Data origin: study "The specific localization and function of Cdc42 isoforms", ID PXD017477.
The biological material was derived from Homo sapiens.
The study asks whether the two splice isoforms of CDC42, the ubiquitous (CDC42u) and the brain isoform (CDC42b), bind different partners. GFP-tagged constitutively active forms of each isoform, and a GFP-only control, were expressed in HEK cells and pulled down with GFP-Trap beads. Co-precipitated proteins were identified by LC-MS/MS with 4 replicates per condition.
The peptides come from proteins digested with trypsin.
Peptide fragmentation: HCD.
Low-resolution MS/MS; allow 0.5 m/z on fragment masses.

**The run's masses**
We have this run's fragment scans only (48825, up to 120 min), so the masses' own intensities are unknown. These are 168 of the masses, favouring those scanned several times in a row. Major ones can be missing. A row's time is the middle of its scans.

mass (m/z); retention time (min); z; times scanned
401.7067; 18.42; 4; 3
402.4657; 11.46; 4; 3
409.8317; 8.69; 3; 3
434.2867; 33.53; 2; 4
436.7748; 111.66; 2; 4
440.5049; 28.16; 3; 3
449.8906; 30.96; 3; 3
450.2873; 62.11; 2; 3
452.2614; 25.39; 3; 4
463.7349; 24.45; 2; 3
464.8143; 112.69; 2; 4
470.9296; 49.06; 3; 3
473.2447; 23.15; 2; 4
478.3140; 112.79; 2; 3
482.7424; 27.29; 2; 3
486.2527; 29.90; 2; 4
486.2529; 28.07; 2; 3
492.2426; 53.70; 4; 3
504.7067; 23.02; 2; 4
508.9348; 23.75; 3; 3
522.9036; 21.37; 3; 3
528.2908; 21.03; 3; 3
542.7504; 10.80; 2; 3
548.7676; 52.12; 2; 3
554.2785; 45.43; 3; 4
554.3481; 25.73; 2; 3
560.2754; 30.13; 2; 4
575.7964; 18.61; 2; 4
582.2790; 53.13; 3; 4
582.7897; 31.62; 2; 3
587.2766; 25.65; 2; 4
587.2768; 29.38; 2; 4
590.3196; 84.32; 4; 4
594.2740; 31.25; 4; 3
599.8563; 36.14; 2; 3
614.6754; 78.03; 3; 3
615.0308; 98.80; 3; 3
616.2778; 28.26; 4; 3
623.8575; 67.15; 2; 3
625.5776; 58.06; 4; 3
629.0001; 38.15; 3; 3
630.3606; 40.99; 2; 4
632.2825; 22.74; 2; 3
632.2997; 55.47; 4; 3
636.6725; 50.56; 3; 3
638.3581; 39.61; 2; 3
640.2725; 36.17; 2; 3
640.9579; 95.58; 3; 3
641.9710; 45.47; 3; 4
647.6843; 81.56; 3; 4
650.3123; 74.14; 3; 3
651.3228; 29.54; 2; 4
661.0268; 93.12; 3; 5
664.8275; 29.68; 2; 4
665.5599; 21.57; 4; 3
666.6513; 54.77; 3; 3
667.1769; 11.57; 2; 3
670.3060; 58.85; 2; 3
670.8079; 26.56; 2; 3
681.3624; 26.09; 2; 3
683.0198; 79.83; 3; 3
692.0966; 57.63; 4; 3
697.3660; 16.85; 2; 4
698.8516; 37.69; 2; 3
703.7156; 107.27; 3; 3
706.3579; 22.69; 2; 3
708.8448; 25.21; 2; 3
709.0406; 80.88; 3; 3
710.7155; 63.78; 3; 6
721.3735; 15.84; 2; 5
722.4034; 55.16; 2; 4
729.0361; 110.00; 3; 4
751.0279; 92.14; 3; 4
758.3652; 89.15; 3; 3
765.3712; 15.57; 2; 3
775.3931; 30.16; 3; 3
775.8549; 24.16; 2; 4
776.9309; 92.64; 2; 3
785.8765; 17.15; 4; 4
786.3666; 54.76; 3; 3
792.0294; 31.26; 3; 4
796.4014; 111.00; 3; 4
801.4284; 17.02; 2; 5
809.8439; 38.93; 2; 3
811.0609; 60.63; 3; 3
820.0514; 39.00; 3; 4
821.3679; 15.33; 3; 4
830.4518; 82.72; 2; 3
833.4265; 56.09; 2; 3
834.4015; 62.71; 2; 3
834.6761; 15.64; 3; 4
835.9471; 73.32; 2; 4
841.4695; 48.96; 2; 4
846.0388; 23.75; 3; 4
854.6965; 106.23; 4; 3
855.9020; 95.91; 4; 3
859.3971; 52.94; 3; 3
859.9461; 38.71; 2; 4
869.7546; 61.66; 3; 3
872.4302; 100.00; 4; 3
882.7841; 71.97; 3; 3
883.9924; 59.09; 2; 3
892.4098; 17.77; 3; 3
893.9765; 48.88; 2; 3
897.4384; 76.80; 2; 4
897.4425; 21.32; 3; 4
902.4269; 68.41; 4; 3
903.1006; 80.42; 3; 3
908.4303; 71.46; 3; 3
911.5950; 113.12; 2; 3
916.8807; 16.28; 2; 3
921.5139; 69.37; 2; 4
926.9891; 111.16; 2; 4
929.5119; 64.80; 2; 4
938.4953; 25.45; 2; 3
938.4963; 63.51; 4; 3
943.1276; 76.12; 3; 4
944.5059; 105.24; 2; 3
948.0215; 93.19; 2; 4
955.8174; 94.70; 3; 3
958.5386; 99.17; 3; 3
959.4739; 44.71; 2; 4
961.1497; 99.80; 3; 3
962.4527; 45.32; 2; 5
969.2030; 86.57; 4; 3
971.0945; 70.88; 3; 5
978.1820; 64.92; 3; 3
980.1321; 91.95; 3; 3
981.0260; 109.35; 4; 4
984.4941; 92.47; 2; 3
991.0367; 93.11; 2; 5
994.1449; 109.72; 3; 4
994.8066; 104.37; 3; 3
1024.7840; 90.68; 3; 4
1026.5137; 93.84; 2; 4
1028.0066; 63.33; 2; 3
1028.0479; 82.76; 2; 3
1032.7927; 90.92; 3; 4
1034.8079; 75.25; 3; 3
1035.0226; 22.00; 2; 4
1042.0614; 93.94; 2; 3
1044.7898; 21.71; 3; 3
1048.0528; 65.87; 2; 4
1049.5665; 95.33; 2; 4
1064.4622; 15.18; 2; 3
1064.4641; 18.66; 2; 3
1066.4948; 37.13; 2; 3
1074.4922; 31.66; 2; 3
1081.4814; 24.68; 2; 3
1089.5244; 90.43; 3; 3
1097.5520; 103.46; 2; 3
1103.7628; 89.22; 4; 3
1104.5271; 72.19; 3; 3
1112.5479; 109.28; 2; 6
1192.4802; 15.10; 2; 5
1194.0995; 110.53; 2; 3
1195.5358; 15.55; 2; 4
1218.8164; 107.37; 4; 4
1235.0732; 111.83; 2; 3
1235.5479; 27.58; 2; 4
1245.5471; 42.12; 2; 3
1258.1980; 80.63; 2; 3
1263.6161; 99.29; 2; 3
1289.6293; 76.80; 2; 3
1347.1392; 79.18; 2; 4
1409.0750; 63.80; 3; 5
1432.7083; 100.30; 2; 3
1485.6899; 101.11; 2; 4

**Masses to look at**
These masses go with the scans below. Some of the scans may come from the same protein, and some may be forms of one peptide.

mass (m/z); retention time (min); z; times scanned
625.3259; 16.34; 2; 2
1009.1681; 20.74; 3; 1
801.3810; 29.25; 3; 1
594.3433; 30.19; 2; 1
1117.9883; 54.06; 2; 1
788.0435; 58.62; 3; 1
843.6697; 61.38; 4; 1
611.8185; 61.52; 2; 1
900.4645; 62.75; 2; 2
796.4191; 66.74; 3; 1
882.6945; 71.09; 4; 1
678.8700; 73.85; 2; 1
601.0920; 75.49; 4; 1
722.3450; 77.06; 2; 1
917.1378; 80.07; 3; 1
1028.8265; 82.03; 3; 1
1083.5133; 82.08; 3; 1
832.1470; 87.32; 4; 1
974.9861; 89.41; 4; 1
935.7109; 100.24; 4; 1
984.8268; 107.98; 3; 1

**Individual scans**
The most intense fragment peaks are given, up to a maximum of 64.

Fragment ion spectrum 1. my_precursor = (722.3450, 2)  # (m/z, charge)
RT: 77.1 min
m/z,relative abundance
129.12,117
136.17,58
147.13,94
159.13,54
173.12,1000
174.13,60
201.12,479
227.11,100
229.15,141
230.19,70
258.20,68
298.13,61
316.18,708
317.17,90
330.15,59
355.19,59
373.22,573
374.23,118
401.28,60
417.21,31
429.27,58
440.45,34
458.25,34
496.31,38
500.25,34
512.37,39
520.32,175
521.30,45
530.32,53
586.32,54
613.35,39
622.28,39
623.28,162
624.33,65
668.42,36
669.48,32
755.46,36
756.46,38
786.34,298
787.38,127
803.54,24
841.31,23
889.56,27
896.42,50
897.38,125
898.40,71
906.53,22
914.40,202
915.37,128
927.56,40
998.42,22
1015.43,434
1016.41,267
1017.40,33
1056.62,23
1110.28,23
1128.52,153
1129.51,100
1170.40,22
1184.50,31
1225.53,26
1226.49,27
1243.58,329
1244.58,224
Proposed peptide: SLDLTQYCFPEK
Probability: 0.90
Assignments: y1-H2O at 129.12; Y immonium at 136.17; y1 at 147.13; a2 at 173.12; b2 at 201.12; y2-H2O at 258.20; b3-H2O at 298.13; b3 at 316.18; y3-H2O at 355.19; y3 at 373.22; y3 M+1 at 374.23; a4 at 401.28; b4 at 429.27; b5-H2O at 512.37; y4 at 520.32; y4 M+1 at 521.30; b5 at 530.32; y10²⁺ at 622.28; y5 at 623.28; y5 M+1 at 624.33; y6 at 786.34; y6 M+1 at 787.38; b7-H2O at 803.54; y7-NH3 at 897.38; y7-NH3 M+1 at 898.40; b8-H2O at 906.53; y7 at 914.40; y7 M+1 at 915.37; y8-NH3 at 998.42; y8 at 1015.43; y8 M+1 at 1016.41; y9 at 1128.52; y9 M+1 at 1129.51; y10-H2O at 1225.53; y10-NH3 at 1226.49; y10 at 1243.58; y10 M+1 at 1244.58

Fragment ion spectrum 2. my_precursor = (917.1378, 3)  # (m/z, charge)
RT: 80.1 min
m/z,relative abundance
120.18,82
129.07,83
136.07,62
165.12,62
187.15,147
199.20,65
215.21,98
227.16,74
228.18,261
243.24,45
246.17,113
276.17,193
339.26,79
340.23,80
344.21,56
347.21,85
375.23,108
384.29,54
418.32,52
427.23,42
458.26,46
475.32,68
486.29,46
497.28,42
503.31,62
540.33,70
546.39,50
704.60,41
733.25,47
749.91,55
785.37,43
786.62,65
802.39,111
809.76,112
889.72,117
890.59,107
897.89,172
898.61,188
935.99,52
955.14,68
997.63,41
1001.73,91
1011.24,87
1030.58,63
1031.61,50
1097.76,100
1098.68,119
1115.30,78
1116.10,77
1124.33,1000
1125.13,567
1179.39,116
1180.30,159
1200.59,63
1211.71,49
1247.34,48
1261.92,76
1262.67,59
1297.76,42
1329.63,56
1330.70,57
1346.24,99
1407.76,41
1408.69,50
Proposed peptide: GGIFQPELLSSYKEGLLDQQQGDVK
Probability: 0.99
Assignments: F immonium at 120.18; y1-H2O at 129.07; Y immonium at 136.07; b3 at 228.18; y2 at 246.17; y3-NH3 at 344.21; a4 at 347.21; b4 at 375.23; y4 at 418.32; a5 at 475.32; b5-NH3 at 486.29; b5 at 503.31; y5 at 546.39; y20³⁺ at 749.91; y7-NH3 at 785.37; y7 at 802.39; y16²⁺ at 897.89; y18²⁺ at 1011.24; y9 at 1030.58; y9 M+1 at 1031.61; y20²⁺ at 1124.33; y21-H2O²⁺ at 1179.39; y11 at 1200.59; y22²⁺ at 1261.92; y12 at 1329.63; y12 M+1 at 1330.70

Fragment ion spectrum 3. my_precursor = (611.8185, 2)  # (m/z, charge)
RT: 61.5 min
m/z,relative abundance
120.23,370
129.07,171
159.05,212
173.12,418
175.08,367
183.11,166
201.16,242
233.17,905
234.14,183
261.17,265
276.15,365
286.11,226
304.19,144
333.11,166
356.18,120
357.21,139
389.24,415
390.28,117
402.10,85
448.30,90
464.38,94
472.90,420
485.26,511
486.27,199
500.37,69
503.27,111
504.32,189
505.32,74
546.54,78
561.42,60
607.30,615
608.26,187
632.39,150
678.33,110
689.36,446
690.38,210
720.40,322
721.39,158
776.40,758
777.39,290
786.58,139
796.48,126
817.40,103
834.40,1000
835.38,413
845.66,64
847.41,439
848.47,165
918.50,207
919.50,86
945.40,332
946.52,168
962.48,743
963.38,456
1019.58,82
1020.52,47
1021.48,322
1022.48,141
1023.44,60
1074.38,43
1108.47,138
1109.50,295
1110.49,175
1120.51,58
Proposed peptide: IFQNLCDITR
Probability: 0.90
Assignments: F immonium at 120.23; y1 at 175.08; a2 at 233.17; b2 at 261.17; y2 at 276.15; y5²⁺ at 304.19; y3 or b3 at 389.24; b4-H2O at 485.26; b4 at 503.27; y4 at 504.32; y4 M+1 at 505.32; y5 at 607.30; y5 M+1 at 608.26; y6 at 720.40; y6 M+1 at 721.39; b7-NH3 or y7-NH3 at 817.40; y7 at 834.40; y7 M+1 at 835.38; y8 at 962.48; y8 M+1 at 963.38; y9 at 1109.50; y9 M+1 at 1110.49

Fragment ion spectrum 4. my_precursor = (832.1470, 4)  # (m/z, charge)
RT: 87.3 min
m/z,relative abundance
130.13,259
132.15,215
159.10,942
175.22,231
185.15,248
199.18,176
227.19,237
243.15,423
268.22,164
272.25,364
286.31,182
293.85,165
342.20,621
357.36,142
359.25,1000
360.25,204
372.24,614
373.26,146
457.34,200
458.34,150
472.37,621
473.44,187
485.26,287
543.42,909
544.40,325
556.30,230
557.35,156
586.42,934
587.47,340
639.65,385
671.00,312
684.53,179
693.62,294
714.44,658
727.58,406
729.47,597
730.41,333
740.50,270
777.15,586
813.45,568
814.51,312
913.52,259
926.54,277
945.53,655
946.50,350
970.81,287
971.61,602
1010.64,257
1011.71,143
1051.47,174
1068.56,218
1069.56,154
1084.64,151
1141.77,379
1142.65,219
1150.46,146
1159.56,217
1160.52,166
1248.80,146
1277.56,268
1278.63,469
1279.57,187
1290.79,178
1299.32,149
Proposed peptide: NQEIPHKGAFCDLVWSDPEDVDTWAISPR
Probability: 0.90
Assignments: W immonium at 159.10; y1 at 175.22; b2 at 243.15; y2 at 272.25; y3-NH3 at 342.20; y3 at 359.25; b3 at 372.24; b3 M+1 at 373.26; a4 at 457.34; y4 at 472.37; y4 M+1 at 473.44; b4 at 485.26; y5 at 543.42; y5 M+1 at 544.40; b12²⁺ at 671.00; y12²⁺ at 693.62; b13²⁺ at 727.58; y6 at 729.47; y6 M+1 at 730.41; b14²⁺ at 777.15; y7-NH3 at 813.45; y7-NH3 M+1 at 814.51; b16²⁺ at 913.52; y8 at 945.53; y8 M+1 at 946.50; b18-H2O²⁺ at 1010.64; y18²⁺ or b28³⁺ at 1051.47; b20²⁺ at 1141.77; y10 at 1159.56; y10 M+1 at 1160.52; b22²⁺ at 1248.80; b23²⁺ at 1299.32

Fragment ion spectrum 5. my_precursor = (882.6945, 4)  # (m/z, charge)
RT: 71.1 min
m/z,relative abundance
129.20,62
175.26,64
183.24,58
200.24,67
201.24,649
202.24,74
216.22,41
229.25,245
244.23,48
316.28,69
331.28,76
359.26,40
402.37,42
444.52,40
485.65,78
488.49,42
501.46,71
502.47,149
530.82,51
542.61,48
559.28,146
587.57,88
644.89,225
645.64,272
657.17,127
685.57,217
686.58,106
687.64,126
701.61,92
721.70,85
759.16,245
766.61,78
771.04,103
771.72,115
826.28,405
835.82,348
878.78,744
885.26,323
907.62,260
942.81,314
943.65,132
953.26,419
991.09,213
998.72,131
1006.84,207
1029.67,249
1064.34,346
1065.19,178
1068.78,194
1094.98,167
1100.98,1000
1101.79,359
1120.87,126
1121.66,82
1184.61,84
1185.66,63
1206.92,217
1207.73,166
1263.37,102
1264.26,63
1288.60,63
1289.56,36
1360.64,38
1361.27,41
Proposed peptide: DLSQDIHGHLGDIDQDVEVEKTNHFAIVNLR
Probability: 0.99
Assignments: y1 at 175.26; a2 at 201.24; b2 at 229.25; b3 at 316.28; y3 at 402.37; y4 at 501.46; b9²⁺ at 502.47; y9²⁺ at 542.61; b5 at 559.28; b11²⁺ or b16³⁺ at 587.57; b12²⁺ at 644.89; y11²⁺ at 657.17; y6 at 685.57; y6 M+1 at 686.58; b13²⁺ at 701.61; y12²⁺ at 721.70; b14²⁺ at 759.16; y13²⁺ at 771.04; y14²⁺ at 835.82; y15²⁺ at 885.26; y16²⁺ at 942.81; y25³⁺ at 953.26; y17²⁺ at 1006.84; y18²⁺ at 1064.34; y29³⁺ at 1100.98; y19²⁺ at 1120.87; y10 at 1184.61; y10 M+1 at 1185.66; y21²⁺ at 1206.92; y22²⁺ at 1263.37; b12 at 1288.60; b12 M+1 at 1289.56; y24²⁺ at 1360.64

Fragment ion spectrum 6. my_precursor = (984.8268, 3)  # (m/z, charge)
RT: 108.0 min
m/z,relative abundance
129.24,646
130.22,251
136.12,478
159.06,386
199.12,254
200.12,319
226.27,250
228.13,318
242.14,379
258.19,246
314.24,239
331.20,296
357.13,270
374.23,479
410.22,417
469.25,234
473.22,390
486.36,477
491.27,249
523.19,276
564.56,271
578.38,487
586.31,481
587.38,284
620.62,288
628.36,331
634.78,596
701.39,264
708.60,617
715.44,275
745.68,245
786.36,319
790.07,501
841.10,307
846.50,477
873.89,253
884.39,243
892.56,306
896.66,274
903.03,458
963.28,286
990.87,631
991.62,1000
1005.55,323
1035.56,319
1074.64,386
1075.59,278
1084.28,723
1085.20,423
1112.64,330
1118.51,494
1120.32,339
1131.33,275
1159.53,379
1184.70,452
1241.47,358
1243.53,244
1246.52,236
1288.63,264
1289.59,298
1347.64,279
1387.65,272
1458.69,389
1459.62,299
Proposed peptide: AGVCAALEAWPALQIAVENGFGGVHSQEK
Probability: 0.90
Assignments: W immonium at 159.06; a3 at 200.12; b3 at 228.13; y2-H2O at 258.19; b4 at 331.20; b6 at 473.22; y4 at 491.27; y10²⁺ at 523.19; b7 at 586.31; y5 at 628.36; b8 at 715.44; b9 or y15²⁺ at 786.36; y22³⁺ at 790.07; y19²⁺ at 990.87; y20²⁺ at 1084.28; y11 at 1159.53; y12 at 1288.63; y13 at 1387.65; y14 at 1458.69; y14 M+1 at 1459.62

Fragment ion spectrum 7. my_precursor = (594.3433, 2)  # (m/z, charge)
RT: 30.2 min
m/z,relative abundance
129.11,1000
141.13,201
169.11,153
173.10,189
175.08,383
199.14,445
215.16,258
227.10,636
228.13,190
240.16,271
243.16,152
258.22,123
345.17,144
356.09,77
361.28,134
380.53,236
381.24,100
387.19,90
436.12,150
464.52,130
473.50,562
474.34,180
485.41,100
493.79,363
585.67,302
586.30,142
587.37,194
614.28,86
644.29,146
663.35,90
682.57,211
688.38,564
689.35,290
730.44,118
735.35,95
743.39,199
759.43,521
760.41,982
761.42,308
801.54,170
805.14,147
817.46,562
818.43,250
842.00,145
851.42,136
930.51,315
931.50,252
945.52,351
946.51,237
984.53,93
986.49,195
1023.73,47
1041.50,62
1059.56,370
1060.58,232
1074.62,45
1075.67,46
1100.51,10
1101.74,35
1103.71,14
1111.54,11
Proposed peptide: LEKETIIWR
Probability: 0.99
Assignments: y1 at 175.08; a2 at 215.16; b2 at 243.16; y2 at 361.28; y7²⁺ at 473.50; parent-H2O²⁺ at 585.67; y4 at 587.37; y5 at 688.38; y5 M+1 at 689.35; y6 at 817.46; y6 M+1 at 818.43; y7 at 945.52; y7 M+1 at 946.51; y8 at 1074.62

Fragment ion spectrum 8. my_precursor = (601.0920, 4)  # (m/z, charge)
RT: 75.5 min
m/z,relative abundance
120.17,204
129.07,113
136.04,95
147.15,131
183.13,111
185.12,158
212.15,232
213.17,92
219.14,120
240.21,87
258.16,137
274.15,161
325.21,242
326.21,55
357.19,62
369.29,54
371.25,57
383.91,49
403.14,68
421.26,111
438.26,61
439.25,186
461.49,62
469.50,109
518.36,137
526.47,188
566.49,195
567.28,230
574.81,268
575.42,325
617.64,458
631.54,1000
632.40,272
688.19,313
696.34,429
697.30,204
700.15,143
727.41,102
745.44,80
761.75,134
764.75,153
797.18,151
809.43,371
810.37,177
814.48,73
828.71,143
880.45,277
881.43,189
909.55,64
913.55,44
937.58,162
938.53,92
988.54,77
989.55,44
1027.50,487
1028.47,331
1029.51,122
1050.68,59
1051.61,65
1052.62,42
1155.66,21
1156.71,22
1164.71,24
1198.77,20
Proposed peptide: VLRETKPIPNLIFAIEQYEK
Probability: 0.99
Assignments: F immonium at 120.17; y1-H2O at 129.07; Y immonium at 136.04; y1 at 147.15; a2 or b3²⁺ at 185.12; y2-H2O at 258.16; b3 at 369.29; y3-H2O or b11³⁺ at 421.26; y3 at 439.25; b8²⁺ at 469.50; y4 at 567.28; b10²⁺ at 574.81; b11²⁺ at 631.54; b12²⁺ at 688.19; y5 at 696.34; y5 M+1 at 697.30; b6 at 727.41; b13²⁺ at 761.75; b14²⁺ at 797.18; y6 at 809.43; y6 M+1 at 810.37; y7 at 880.45; y7 M+1 at 881.43; b8 at 937.58; b8 M+1 at 938.53; y8 at 1027.50; y8 M+1 at 1028.47

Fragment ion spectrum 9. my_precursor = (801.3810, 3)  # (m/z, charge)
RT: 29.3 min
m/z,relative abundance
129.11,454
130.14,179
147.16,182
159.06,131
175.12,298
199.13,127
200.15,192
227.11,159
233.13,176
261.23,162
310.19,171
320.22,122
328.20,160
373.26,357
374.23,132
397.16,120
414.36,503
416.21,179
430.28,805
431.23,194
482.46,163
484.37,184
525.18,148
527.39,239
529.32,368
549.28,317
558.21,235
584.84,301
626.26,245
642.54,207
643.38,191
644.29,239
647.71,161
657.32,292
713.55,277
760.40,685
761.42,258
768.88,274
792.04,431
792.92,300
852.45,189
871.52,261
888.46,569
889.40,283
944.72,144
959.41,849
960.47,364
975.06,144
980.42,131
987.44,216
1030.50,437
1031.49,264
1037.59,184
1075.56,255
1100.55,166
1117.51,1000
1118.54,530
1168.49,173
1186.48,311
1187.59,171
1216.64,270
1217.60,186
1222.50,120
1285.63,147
Proposed peptide: EEKGAEPETGSAVSAAQCQVGPTR
Probability: 0.90
Assignments: y1 at 175.12; y3 at 373.26; a4 at 416.21; y4 at 430.28; y4 M+1 at 431.23; y5 at 529.32; b11²⁺ at 558.21; b12-H2O²⁺ at 584.84; b6-H2O at 626.26; b6 or y13²⁺ at 644.29; y6 at 657.32; b15-H2O²⁺ at 713.55; y7 at 760.40; y7 M+1 at 761.42; b8-H2O at 852.45; y8 at 888.46; y8 M+1 at 889.40; y19²⁺ at 944.72; y9 at 959.41; y9 M+1 at 960.47; y20²⁺ at 980.42; b20²⁺ at 987.44; y10 at 1030.50; y10 M+1 at 1031.49; y11-NH3 at 1100.55; y11 at 1117.51; y11 M+1 at 1118.54; b12-H2O at 1168.49; b12 at 1186.48; b12 M+1 at 1187.59; y12 at 1216.64; y12 M+1 at 1217.60; b13 at 1285.63

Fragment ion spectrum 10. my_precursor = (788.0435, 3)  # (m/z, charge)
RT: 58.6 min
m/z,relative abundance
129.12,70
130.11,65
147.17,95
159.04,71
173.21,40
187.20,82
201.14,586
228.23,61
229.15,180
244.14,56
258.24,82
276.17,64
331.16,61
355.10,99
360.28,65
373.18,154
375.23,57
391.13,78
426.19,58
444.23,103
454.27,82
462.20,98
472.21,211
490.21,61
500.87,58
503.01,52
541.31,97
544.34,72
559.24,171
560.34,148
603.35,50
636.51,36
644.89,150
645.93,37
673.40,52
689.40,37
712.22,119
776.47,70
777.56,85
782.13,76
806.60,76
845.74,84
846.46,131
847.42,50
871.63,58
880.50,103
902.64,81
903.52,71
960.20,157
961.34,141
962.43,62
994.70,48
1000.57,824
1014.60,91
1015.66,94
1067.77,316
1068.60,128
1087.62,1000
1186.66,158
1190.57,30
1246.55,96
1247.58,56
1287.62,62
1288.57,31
Relative to scan 5, the neutral mass is about 1165.64 Da lighter. Shared peaks include that scan's b2, b5 and b12²⁺. Moved by the same mass, divided by the ion's charge: scan 5's y24²⁺ to 777.56 (y14²⁺ here), y29³⁺ to 712.22 (y19³⁺ here).
Proposed peptide: DLSQDIHGHLGDIDQDVEVEK
Probability: 0.99
Assignments: y1-H2O at 129.12; y1 at 147.17; a2 at 201.14; b2 at 229.15; y2-H2O at 258.24; y2 at 276.17; b10³⁺ at 373.18; y3 at 375.23; b4-H2O at 426.19; b4 at 444.23; b5-H2O at 541.31; b5 at 559.24; y5 at 603.35; b12²⁺ at 644.89; y19³⁺ at 712.22; y14²⁺ at 777.56; parent-H2O³⁺ at 782.13; y15²⁺ at 845.74; y7 at 846.46; y7 M+1 at 847.42; b16²⁺ at 880.50; y16²⁺ at 902.64; y17²⁺ at 960.20; b18²⁺ at 994.70; y19²⁺ at 1067.77; y11 at 1246.55; y11 M+1 at 1247.58

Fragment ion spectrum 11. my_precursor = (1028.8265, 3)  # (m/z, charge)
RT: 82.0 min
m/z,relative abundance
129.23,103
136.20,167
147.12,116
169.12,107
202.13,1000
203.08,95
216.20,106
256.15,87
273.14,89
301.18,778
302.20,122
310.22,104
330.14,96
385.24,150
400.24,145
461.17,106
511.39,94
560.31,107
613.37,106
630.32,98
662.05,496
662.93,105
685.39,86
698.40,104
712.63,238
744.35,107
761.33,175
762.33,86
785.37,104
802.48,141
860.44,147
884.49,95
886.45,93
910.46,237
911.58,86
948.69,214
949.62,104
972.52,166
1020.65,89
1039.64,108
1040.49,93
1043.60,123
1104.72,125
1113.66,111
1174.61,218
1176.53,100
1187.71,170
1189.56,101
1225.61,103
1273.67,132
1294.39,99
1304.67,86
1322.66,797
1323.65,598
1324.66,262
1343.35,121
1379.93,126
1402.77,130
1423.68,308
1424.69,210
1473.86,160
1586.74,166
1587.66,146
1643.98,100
Proposed peptide: SNVVDDMVQSNPVLYTPGEEPDHCVVIK
Probability: 0.90
Assignments: Y immonium at 136.20; y1 at 147.12; b2 at 202.13; a3 at 273.14; b3 at 301.18; b4 at 400.24; b6 at 630.32; y12²⁺ at 662.05; y6 at 698.40; y13²⁺ at 712.63; b7-NH3 at 744.35; b7 at 761.33; b7 M+1 at 762.33; b8 at 860.44; y8 at 910.46; y8 M+1 at 911.58; y17²⁺ at 948.69; y9 at 1039.64; b11 at 1189.56; y11 at 1225.61; y12-H2O at 1304.67; y12 at 1322.66; y12 M+1 at 1323.65; y24²⁺ at 1343.35; y13 at 1423.68; y13 M+1 at 1424.69; y14 at 1586.74; y14 M+1 at 1587.66

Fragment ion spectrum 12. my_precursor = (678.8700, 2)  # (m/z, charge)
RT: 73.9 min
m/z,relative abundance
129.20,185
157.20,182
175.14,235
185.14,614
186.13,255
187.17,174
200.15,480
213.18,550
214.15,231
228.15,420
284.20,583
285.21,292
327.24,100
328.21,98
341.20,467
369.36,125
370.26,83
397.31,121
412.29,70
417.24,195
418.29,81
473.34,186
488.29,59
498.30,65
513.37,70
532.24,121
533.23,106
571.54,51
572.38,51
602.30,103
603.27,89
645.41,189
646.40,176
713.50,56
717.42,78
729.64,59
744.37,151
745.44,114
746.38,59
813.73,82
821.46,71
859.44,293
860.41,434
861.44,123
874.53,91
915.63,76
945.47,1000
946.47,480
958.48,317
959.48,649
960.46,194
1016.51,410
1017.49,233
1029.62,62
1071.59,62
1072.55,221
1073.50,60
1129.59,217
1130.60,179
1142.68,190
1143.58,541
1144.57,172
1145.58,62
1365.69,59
Proposed peptide: NLLAPMDTVLNR
Probability: 0.85
Assignments: y1 at 175.14; a2 at 200.15; b2 at 228.15; b3 at 341.20; b4 at 412.29; y8²⁺ at 473.34; y5 at 602.30; y6 at 717.42; y8 at 945.47; y8 M+1 at 946.47; y9 at 1016.51; y9 M+1 at 1017.49; y10 at 1129.59; y10 M+1 at 1130.60

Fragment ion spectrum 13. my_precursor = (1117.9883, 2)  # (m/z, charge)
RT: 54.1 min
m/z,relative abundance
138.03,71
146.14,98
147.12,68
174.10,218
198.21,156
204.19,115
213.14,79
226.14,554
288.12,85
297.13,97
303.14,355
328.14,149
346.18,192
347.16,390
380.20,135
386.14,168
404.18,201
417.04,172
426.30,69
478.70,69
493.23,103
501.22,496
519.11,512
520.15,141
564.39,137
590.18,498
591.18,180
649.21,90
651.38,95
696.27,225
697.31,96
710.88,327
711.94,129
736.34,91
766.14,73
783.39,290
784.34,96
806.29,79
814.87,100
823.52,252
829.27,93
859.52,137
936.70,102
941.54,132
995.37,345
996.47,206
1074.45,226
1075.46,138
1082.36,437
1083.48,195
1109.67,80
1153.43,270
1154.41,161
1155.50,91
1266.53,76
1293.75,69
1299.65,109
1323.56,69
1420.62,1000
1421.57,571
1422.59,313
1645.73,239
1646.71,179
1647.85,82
Proposed peptide: [+42.0106]-METDAPQPGLASPDSPHDPCK
Probability: 0.90
Assignments: a1 at 146.14; y1 at 147.12; b1 at 174.10; b2 at 303.14; y3 at 347.16; b3-H2O at 386.14; b3 at 404.18; b4-H2O at 501.22; b4 at 519.11; b4 M+1 at 520.15; b5 at 590.18; b5 M+1 at 591.18; y6 at 696.27; y6 M+1 at 697.31; y14²⁺ at 710.88; y7 at 783.39; y7 M+1 at 784.34; y16²⁺ at 823.52; y9 at 995.37; y9 M+1 at 996.47; y10 at 1082.36; y10 M+1 at 1083.48; y11 at 1153.43; y11 M+1 at 1154.41; y12 at 1266.53; y13 at 1323.56; y14 at 1420.62; y14 M+1 at 1421.57; y16 at 1645.73; y16 M+1 at 1646.71

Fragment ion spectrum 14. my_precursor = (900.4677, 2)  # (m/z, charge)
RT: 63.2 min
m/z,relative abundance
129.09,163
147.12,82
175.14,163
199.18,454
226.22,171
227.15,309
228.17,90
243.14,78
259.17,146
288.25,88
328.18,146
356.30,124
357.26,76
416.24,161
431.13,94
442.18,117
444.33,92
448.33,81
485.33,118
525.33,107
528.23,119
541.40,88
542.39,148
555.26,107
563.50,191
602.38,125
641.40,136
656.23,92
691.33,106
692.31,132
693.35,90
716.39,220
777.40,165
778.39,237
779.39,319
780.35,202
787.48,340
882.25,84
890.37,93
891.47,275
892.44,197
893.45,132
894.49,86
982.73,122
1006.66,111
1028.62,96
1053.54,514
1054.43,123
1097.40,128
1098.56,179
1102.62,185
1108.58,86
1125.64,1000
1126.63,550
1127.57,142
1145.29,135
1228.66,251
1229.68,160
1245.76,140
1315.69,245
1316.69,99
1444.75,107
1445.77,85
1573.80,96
Proposed peptide: LIEESCPQLANSVQIR
Probability: 0.90
Assignments: y1 at 175.14; a2 at 199.18; b2 at 227.15; y2 at 288.25; a3 at 328.18; b3 at 356.30; y3 at 416.24; b4 at 485.33; y10²⁺ at 563.50; y5 at 602.38; y6 at 716.39; y7 at 787.48; parent-H2O²⁺ at 891.47; y9 at 1028.62; y10-NH3 at 1108.58; y10 at 1125.64; y10 M+1 at 1126.63; y11 at 1228.66; y11 M+1 at 1229.68; y12 at 1315.69; y12 M+1 at 1316.69; y13 at 1444.75; y13 M+1 at 1445.77; y14 at 1573.80

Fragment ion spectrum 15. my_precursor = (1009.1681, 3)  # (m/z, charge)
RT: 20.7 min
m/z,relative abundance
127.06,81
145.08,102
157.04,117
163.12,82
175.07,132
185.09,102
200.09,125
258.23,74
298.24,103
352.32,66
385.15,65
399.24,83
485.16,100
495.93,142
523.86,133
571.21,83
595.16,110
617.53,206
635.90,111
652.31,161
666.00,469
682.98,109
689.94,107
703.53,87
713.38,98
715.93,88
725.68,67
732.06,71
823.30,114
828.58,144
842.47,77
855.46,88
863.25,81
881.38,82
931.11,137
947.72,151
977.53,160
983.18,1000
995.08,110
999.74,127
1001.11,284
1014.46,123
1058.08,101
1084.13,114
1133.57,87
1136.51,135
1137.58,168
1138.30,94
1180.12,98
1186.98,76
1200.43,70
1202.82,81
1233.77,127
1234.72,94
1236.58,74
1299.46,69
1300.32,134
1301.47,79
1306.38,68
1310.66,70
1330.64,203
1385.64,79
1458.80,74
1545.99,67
Proposed peptide: ALIESLN(deam)QKPQTAGDQPPPTDTTHATHR
Probability: 0.60
Alternative assignments: ALIESLNQ(deam)KPQTAGDQPPPTDTTHATHR (prob. 0.25)
Positional isomers that this scan does not fully resolve.
Assignments (top candidate): y1 at 175.07; b2 at 185.09; b3 at 298.24; a4 at 399.24; y11²⁺ at 617.53; y12²⁺ at 666.00; y7 at 823.30; y26³⁺ at 947.72; y19²⁺ at 1014.46; y21-H2O²⁺ at 1133.57; y10 at 1136.51; y22²⁺ at 1200.43; y24²⁺ at 1300.32; y12 at 1330.64; y13 at 1458.80

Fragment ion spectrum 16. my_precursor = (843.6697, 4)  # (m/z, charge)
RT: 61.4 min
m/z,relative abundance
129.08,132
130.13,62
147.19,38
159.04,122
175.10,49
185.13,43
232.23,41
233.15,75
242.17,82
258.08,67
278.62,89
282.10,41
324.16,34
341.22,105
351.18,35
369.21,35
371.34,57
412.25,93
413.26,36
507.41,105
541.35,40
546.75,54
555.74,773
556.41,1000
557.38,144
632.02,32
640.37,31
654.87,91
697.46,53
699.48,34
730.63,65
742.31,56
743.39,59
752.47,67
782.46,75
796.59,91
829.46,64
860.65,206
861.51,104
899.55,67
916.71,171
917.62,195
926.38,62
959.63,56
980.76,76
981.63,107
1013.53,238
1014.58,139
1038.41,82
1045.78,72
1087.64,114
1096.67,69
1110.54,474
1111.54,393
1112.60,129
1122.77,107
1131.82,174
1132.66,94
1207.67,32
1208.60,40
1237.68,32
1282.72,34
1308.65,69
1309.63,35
Proposed peptide: LKEYSETEKEAPWQIQETAPPSSWPQVGR
Probability: 0.99
Assignments: W immonium at 159.04; y1 at 175.10; y2 at 232.23; b2 at 242.17; y5²⁺ at 278.62; b3 at 371.34; y9²⁺ at 507.41; y10²⁺ at 555.74; y5 at 556.41; y5 M+1 at 557.38; b11²⁺ at 654.87; y6 at 742.31; b13²⁺ at 796.59; y7 at 829.46; b14²⁺ at 860.65; y8-NH3 at 899.55; y8 or b15²⁺ at 916.71; y9 at 1013.53; y9 M+1 at 1014.58; y27-H2O³⁺ at 1038.41; b17²⁺ at 1045.78; y10 at 1110.54; y10 M+1 at 1111.54; b19-H2O²⁺ at 1122.77; b19²⁺ at 1131.82; b10 at 1237.68; y12 at 1282.72; b11 at 1308.65; b11 M+1 at 1309.63

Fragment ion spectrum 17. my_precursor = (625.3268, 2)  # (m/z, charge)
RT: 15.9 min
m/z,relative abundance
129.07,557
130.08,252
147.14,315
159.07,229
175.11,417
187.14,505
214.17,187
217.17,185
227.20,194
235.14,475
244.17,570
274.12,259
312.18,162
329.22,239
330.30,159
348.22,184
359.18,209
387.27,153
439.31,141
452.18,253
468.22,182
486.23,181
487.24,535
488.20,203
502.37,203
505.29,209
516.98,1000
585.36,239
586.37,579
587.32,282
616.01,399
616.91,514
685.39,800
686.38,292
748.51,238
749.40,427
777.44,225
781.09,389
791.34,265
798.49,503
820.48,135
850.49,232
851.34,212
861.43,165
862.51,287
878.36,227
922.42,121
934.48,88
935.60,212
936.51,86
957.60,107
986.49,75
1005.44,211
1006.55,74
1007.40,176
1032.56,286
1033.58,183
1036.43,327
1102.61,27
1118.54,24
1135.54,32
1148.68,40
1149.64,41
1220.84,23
Proposed peptide: NCPHIVVGTPGR
Probability: 0.90
Assignments: y1 at 175.11; y2-H2O at 214.17; y3-NH3 at 312.18; y3 at 329.22; b4 at 452.18; y9²⁺ at 468.22; y5 at 487.24; y5 M+1 at 488.20; y10²⁺ at 516.98; y6 at 586.37; y6 M+1 at 587.32; parent-H2O²⁺ at 616.01; y7 at 685.39; y7 M+1 at 686.38; y8 at 798.49; b8 at 820.48; y9 at 935.60; y9 M+1 at 936.51; y10 at 1032.56; y10 M+1 at 1033.58; y11-NH3 at 1118.54; y11 at 1135.54

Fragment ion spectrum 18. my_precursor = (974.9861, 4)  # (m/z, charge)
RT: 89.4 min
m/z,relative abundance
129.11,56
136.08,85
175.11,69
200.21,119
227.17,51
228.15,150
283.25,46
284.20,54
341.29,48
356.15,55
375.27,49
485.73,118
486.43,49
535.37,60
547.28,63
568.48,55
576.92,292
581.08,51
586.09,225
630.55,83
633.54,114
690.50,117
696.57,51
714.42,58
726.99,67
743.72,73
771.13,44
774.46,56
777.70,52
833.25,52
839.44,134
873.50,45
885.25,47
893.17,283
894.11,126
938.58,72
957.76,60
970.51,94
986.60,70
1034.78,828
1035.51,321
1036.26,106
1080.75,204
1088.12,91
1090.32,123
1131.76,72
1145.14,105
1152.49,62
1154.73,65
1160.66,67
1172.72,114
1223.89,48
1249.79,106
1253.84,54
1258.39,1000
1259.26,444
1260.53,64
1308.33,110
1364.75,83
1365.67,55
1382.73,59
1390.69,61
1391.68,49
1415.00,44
Proposed peptide: LNLLQSHPQEVMYFQPGEPFGSVEDDHIPFLRR picked at isotope +1
Probability: 0.85
Assignments: Y immonium at 136.08; y1 at 175.11; a2 at 200.21; b2 at 228.15; b3 at 341.29; b10²⁺ at 581.08; b11²⁺ at 630.55; y13²⁺ at 771.13; y15²⁺ at 893.17; y7 at 938.58; y16²⁺ at 957.76; parent-H2O⁴⁺ at 970.51; y18²⁺ at 1034.78; y8-H2O at 1035.51; b10 at 1160.66; y21²⁺ at 1253.84; b24²⁺ at 1364.75; b12 at 1390.69; b12 M+1 at 1391.68

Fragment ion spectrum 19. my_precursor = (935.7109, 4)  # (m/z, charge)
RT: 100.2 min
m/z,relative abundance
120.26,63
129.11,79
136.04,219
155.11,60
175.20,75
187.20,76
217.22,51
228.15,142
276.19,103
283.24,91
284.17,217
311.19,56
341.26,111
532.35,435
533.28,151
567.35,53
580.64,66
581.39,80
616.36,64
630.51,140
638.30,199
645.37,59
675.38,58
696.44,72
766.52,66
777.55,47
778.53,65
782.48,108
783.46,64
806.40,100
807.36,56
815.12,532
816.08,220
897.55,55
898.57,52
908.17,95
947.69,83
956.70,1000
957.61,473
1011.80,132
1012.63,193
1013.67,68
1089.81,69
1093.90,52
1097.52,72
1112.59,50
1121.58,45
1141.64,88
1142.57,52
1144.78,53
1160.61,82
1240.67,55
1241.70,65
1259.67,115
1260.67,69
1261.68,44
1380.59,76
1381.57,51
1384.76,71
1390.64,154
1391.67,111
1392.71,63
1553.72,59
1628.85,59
Proposed peptide: LNLLQSHPQEVMYFQPGEPFGSVEDDHIPFLR
Probability: 0.99
Assignments: Y immonium at 136.04; y1 at 175.20; b2 at 228.15; b3 at 341.26; y4 at 532.35; y4 M+1 at 533.28; b11²⁺ at 630.51; y17³⁺ at 638.30; y5 at 645.37; y13²⁺ at 766.52; b13²⁺ at 777.55; y6 at 782.48; y6 M+1 at 783.46; b7 at 806.40; b7 M+1 at 807.36; y14²⁺ at 815.12; y7 at 897.55; y16²⁺ at 908.17; y17-H2O²⁺ at 947.69; y17²⁺ at 956.70; y18-H2O²⁺ or y18-NH3²⁺ at 1011.80; y8 at 1012.63; y8 M+1 at 1013.67; y19²⁺ at 1093.90; y9 at 1141.64; b10 at 1160.61; y10 at 1240.67; b11 at 1259.67; b11 M+1 at 1260.67; y12 at 1384.76; b12 at 1390.64; b12 M+1 at 1391.67; b13 at 1553.72; y14 at 1628.85

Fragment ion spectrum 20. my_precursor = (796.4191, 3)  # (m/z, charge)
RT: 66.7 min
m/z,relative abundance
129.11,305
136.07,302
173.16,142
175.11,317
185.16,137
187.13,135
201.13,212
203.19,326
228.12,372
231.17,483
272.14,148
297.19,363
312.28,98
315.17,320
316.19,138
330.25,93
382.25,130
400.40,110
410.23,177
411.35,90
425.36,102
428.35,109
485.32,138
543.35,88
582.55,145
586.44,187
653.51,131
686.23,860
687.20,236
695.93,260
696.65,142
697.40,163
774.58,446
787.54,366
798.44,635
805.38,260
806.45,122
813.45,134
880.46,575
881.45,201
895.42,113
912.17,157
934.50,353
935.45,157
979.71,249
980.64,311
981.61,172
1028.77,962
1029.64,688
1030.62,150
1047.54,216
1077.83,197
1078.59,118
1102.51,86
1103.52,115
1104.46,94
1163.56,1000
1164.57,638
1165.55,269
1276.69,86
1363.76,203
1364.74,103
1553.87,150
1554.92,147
Proposed peptide: none found

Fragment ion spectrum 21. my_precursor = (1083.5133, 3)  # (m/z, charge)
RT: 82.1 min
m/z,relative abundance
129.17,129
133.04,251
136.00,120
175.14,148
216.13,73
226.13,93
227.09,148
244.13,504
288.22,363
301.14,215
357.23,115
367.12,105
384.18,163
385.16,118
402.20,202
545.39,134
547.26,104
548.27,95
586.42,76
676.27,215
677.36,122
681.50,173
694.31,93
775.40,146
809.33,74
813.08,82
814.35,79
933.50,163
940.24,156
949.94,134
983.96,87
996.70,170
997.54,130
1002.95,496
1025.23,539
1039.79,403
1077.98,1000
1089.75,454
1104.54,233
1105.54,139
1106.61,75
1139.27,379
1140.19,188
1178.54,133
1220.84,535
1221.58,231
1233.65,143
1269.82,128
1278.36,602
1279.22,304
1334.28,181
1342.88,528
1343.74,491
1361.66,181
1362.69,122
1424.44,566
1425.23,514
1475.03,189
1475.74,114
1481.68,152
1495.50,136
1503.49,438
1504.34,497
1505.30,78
Proposed peptide: DQGTYEDYVEGLRVFDKEGNGTVMGAEIR
Probability: 0.99
Assignments: Y immonium at 136.00; y1 at 175.14; a2 at 216.13; b2-H2O at 226.13; b2-NH3 at 227.09; b2 at 244.13; y2 at 288.22; b3 at 301.14; b4-H2O at 384.18; b4 at 402.20; y5 at 545.39; b5-H2O at 547.26; y6 or b6-H2O at 676.27; y13²⁺ at 681.50; b6 at 694.31; y7 at 775.40; b7 at 809.33; y22³⁺ at 814.35; y9 at 933.50; y17²⁺ at 940.24; y25³⁺ at 949.94; y18²⁺ at 996.70; y27³⁺ at 1002.95; y19²⁺ at 1025.23; y20²⁺ at 1089.75; y11 at 1104.54; y11 M+1 at 1105.54; y21²⁺ at 1139.27; y22²⁺ at 1220.84; y12 at 1233.65; y23²⁺ at 1278.36; y24²⁺ at 1342.88; y13 at 1361.66; y13 M+1 at 1362.69; y25²⁺ at 1424.44; y26²⁺ at 1475.03; y27²⁺ at 1503.49

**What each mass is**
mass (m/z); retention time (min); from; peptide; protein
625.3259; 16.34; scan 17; NCPHIVVGTPGR; DDX39B
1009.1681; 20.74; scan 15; ALIESLN(deam)QKPQTAGDQPPPTDTTHATHR (site uncertain); DNAJB12
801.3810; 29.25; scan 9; EEKGAEPETGSAVSAAQCQVGPTR; EIF2B4
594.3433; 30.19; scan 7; LEKETIIWR; TXLNG
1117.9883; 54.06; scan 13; [+42.0106]-METDAPQPGLASPDSPHDPCK; MSI1
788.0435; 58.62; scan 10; DLSQDIHGHLGDIDQDVEVEK; FANCI
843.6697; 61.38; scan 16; LKEYSETEKEAPWQIQETAPPSSWPQVGR; ABCC1
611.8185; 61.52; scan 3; IFQNLCDITR; FANCI
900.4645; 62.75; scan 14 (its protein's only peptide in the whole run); LIEESCPQLANSVQIR; ANAPC5 (rests on one peptide)
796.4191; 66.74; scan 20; unassigned; -
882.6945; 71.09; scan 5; DLSQDIHGHLGDIDQDVEVEKTNHFAIVNLR; FANCI
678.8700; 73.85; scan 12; NLLAPMDTVLNR; URB2
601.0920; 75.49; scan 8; VLRETKPIPNLIFAIEQYEK; FANCI
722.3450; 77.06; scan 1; SLDLTQYCFPEK; TARBP1
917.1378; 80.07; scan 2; GGIFQPELLSSYKEGLLDQQQGDVK; URB2
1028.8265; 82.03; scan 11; SNVVDDMVQSNPVLYTPGEEPDHCVVIK; ISYNA1
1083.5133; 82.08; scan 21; DQGTYEDYVEGLRVFDKEGNGTVMGAEIR; MYL6
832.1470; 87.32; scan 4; NQEIPHKGAFCDLVWSDPEDVDTWAISPR; PPP6C
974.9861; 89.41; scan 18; LNLLQSHPQEVMYFQPGEPFGSVEDDHIPFLRR picked at isotope +1; QPCTL
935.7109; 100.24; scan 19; LNLLQSHPQEVMYFQPGEPFGSVEDDHIPFLR; QPCTL
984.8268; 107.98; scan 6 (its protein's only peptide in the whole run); AGVCAALEAWPALQIAVENGFGGVHSQEK; TSR2 (rests on one peptide)

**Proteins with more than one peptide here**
- Scans 2 and 12: 2 peptides of Unhealthy ribosome biogenesis protein 2 homolog (URB2, Q14146). These scans cover residues 243-267 and 273-284 of its 1524 residues.
- Scans 3, 5, 8 and 10: 4 peptides of Fanconi anemia group I protein (FANCI, Q9NVI1). These scans cover residues 870-879, 1048-1078 and 1243-1262 of its 1328 residues.
- Scans 18 and 19: 2 peptides of Glutaminyl-peptide cyclotransferase-like protein (QPCTL, Q9NXS2). These scans cover residues 302-334 of its 382 residues.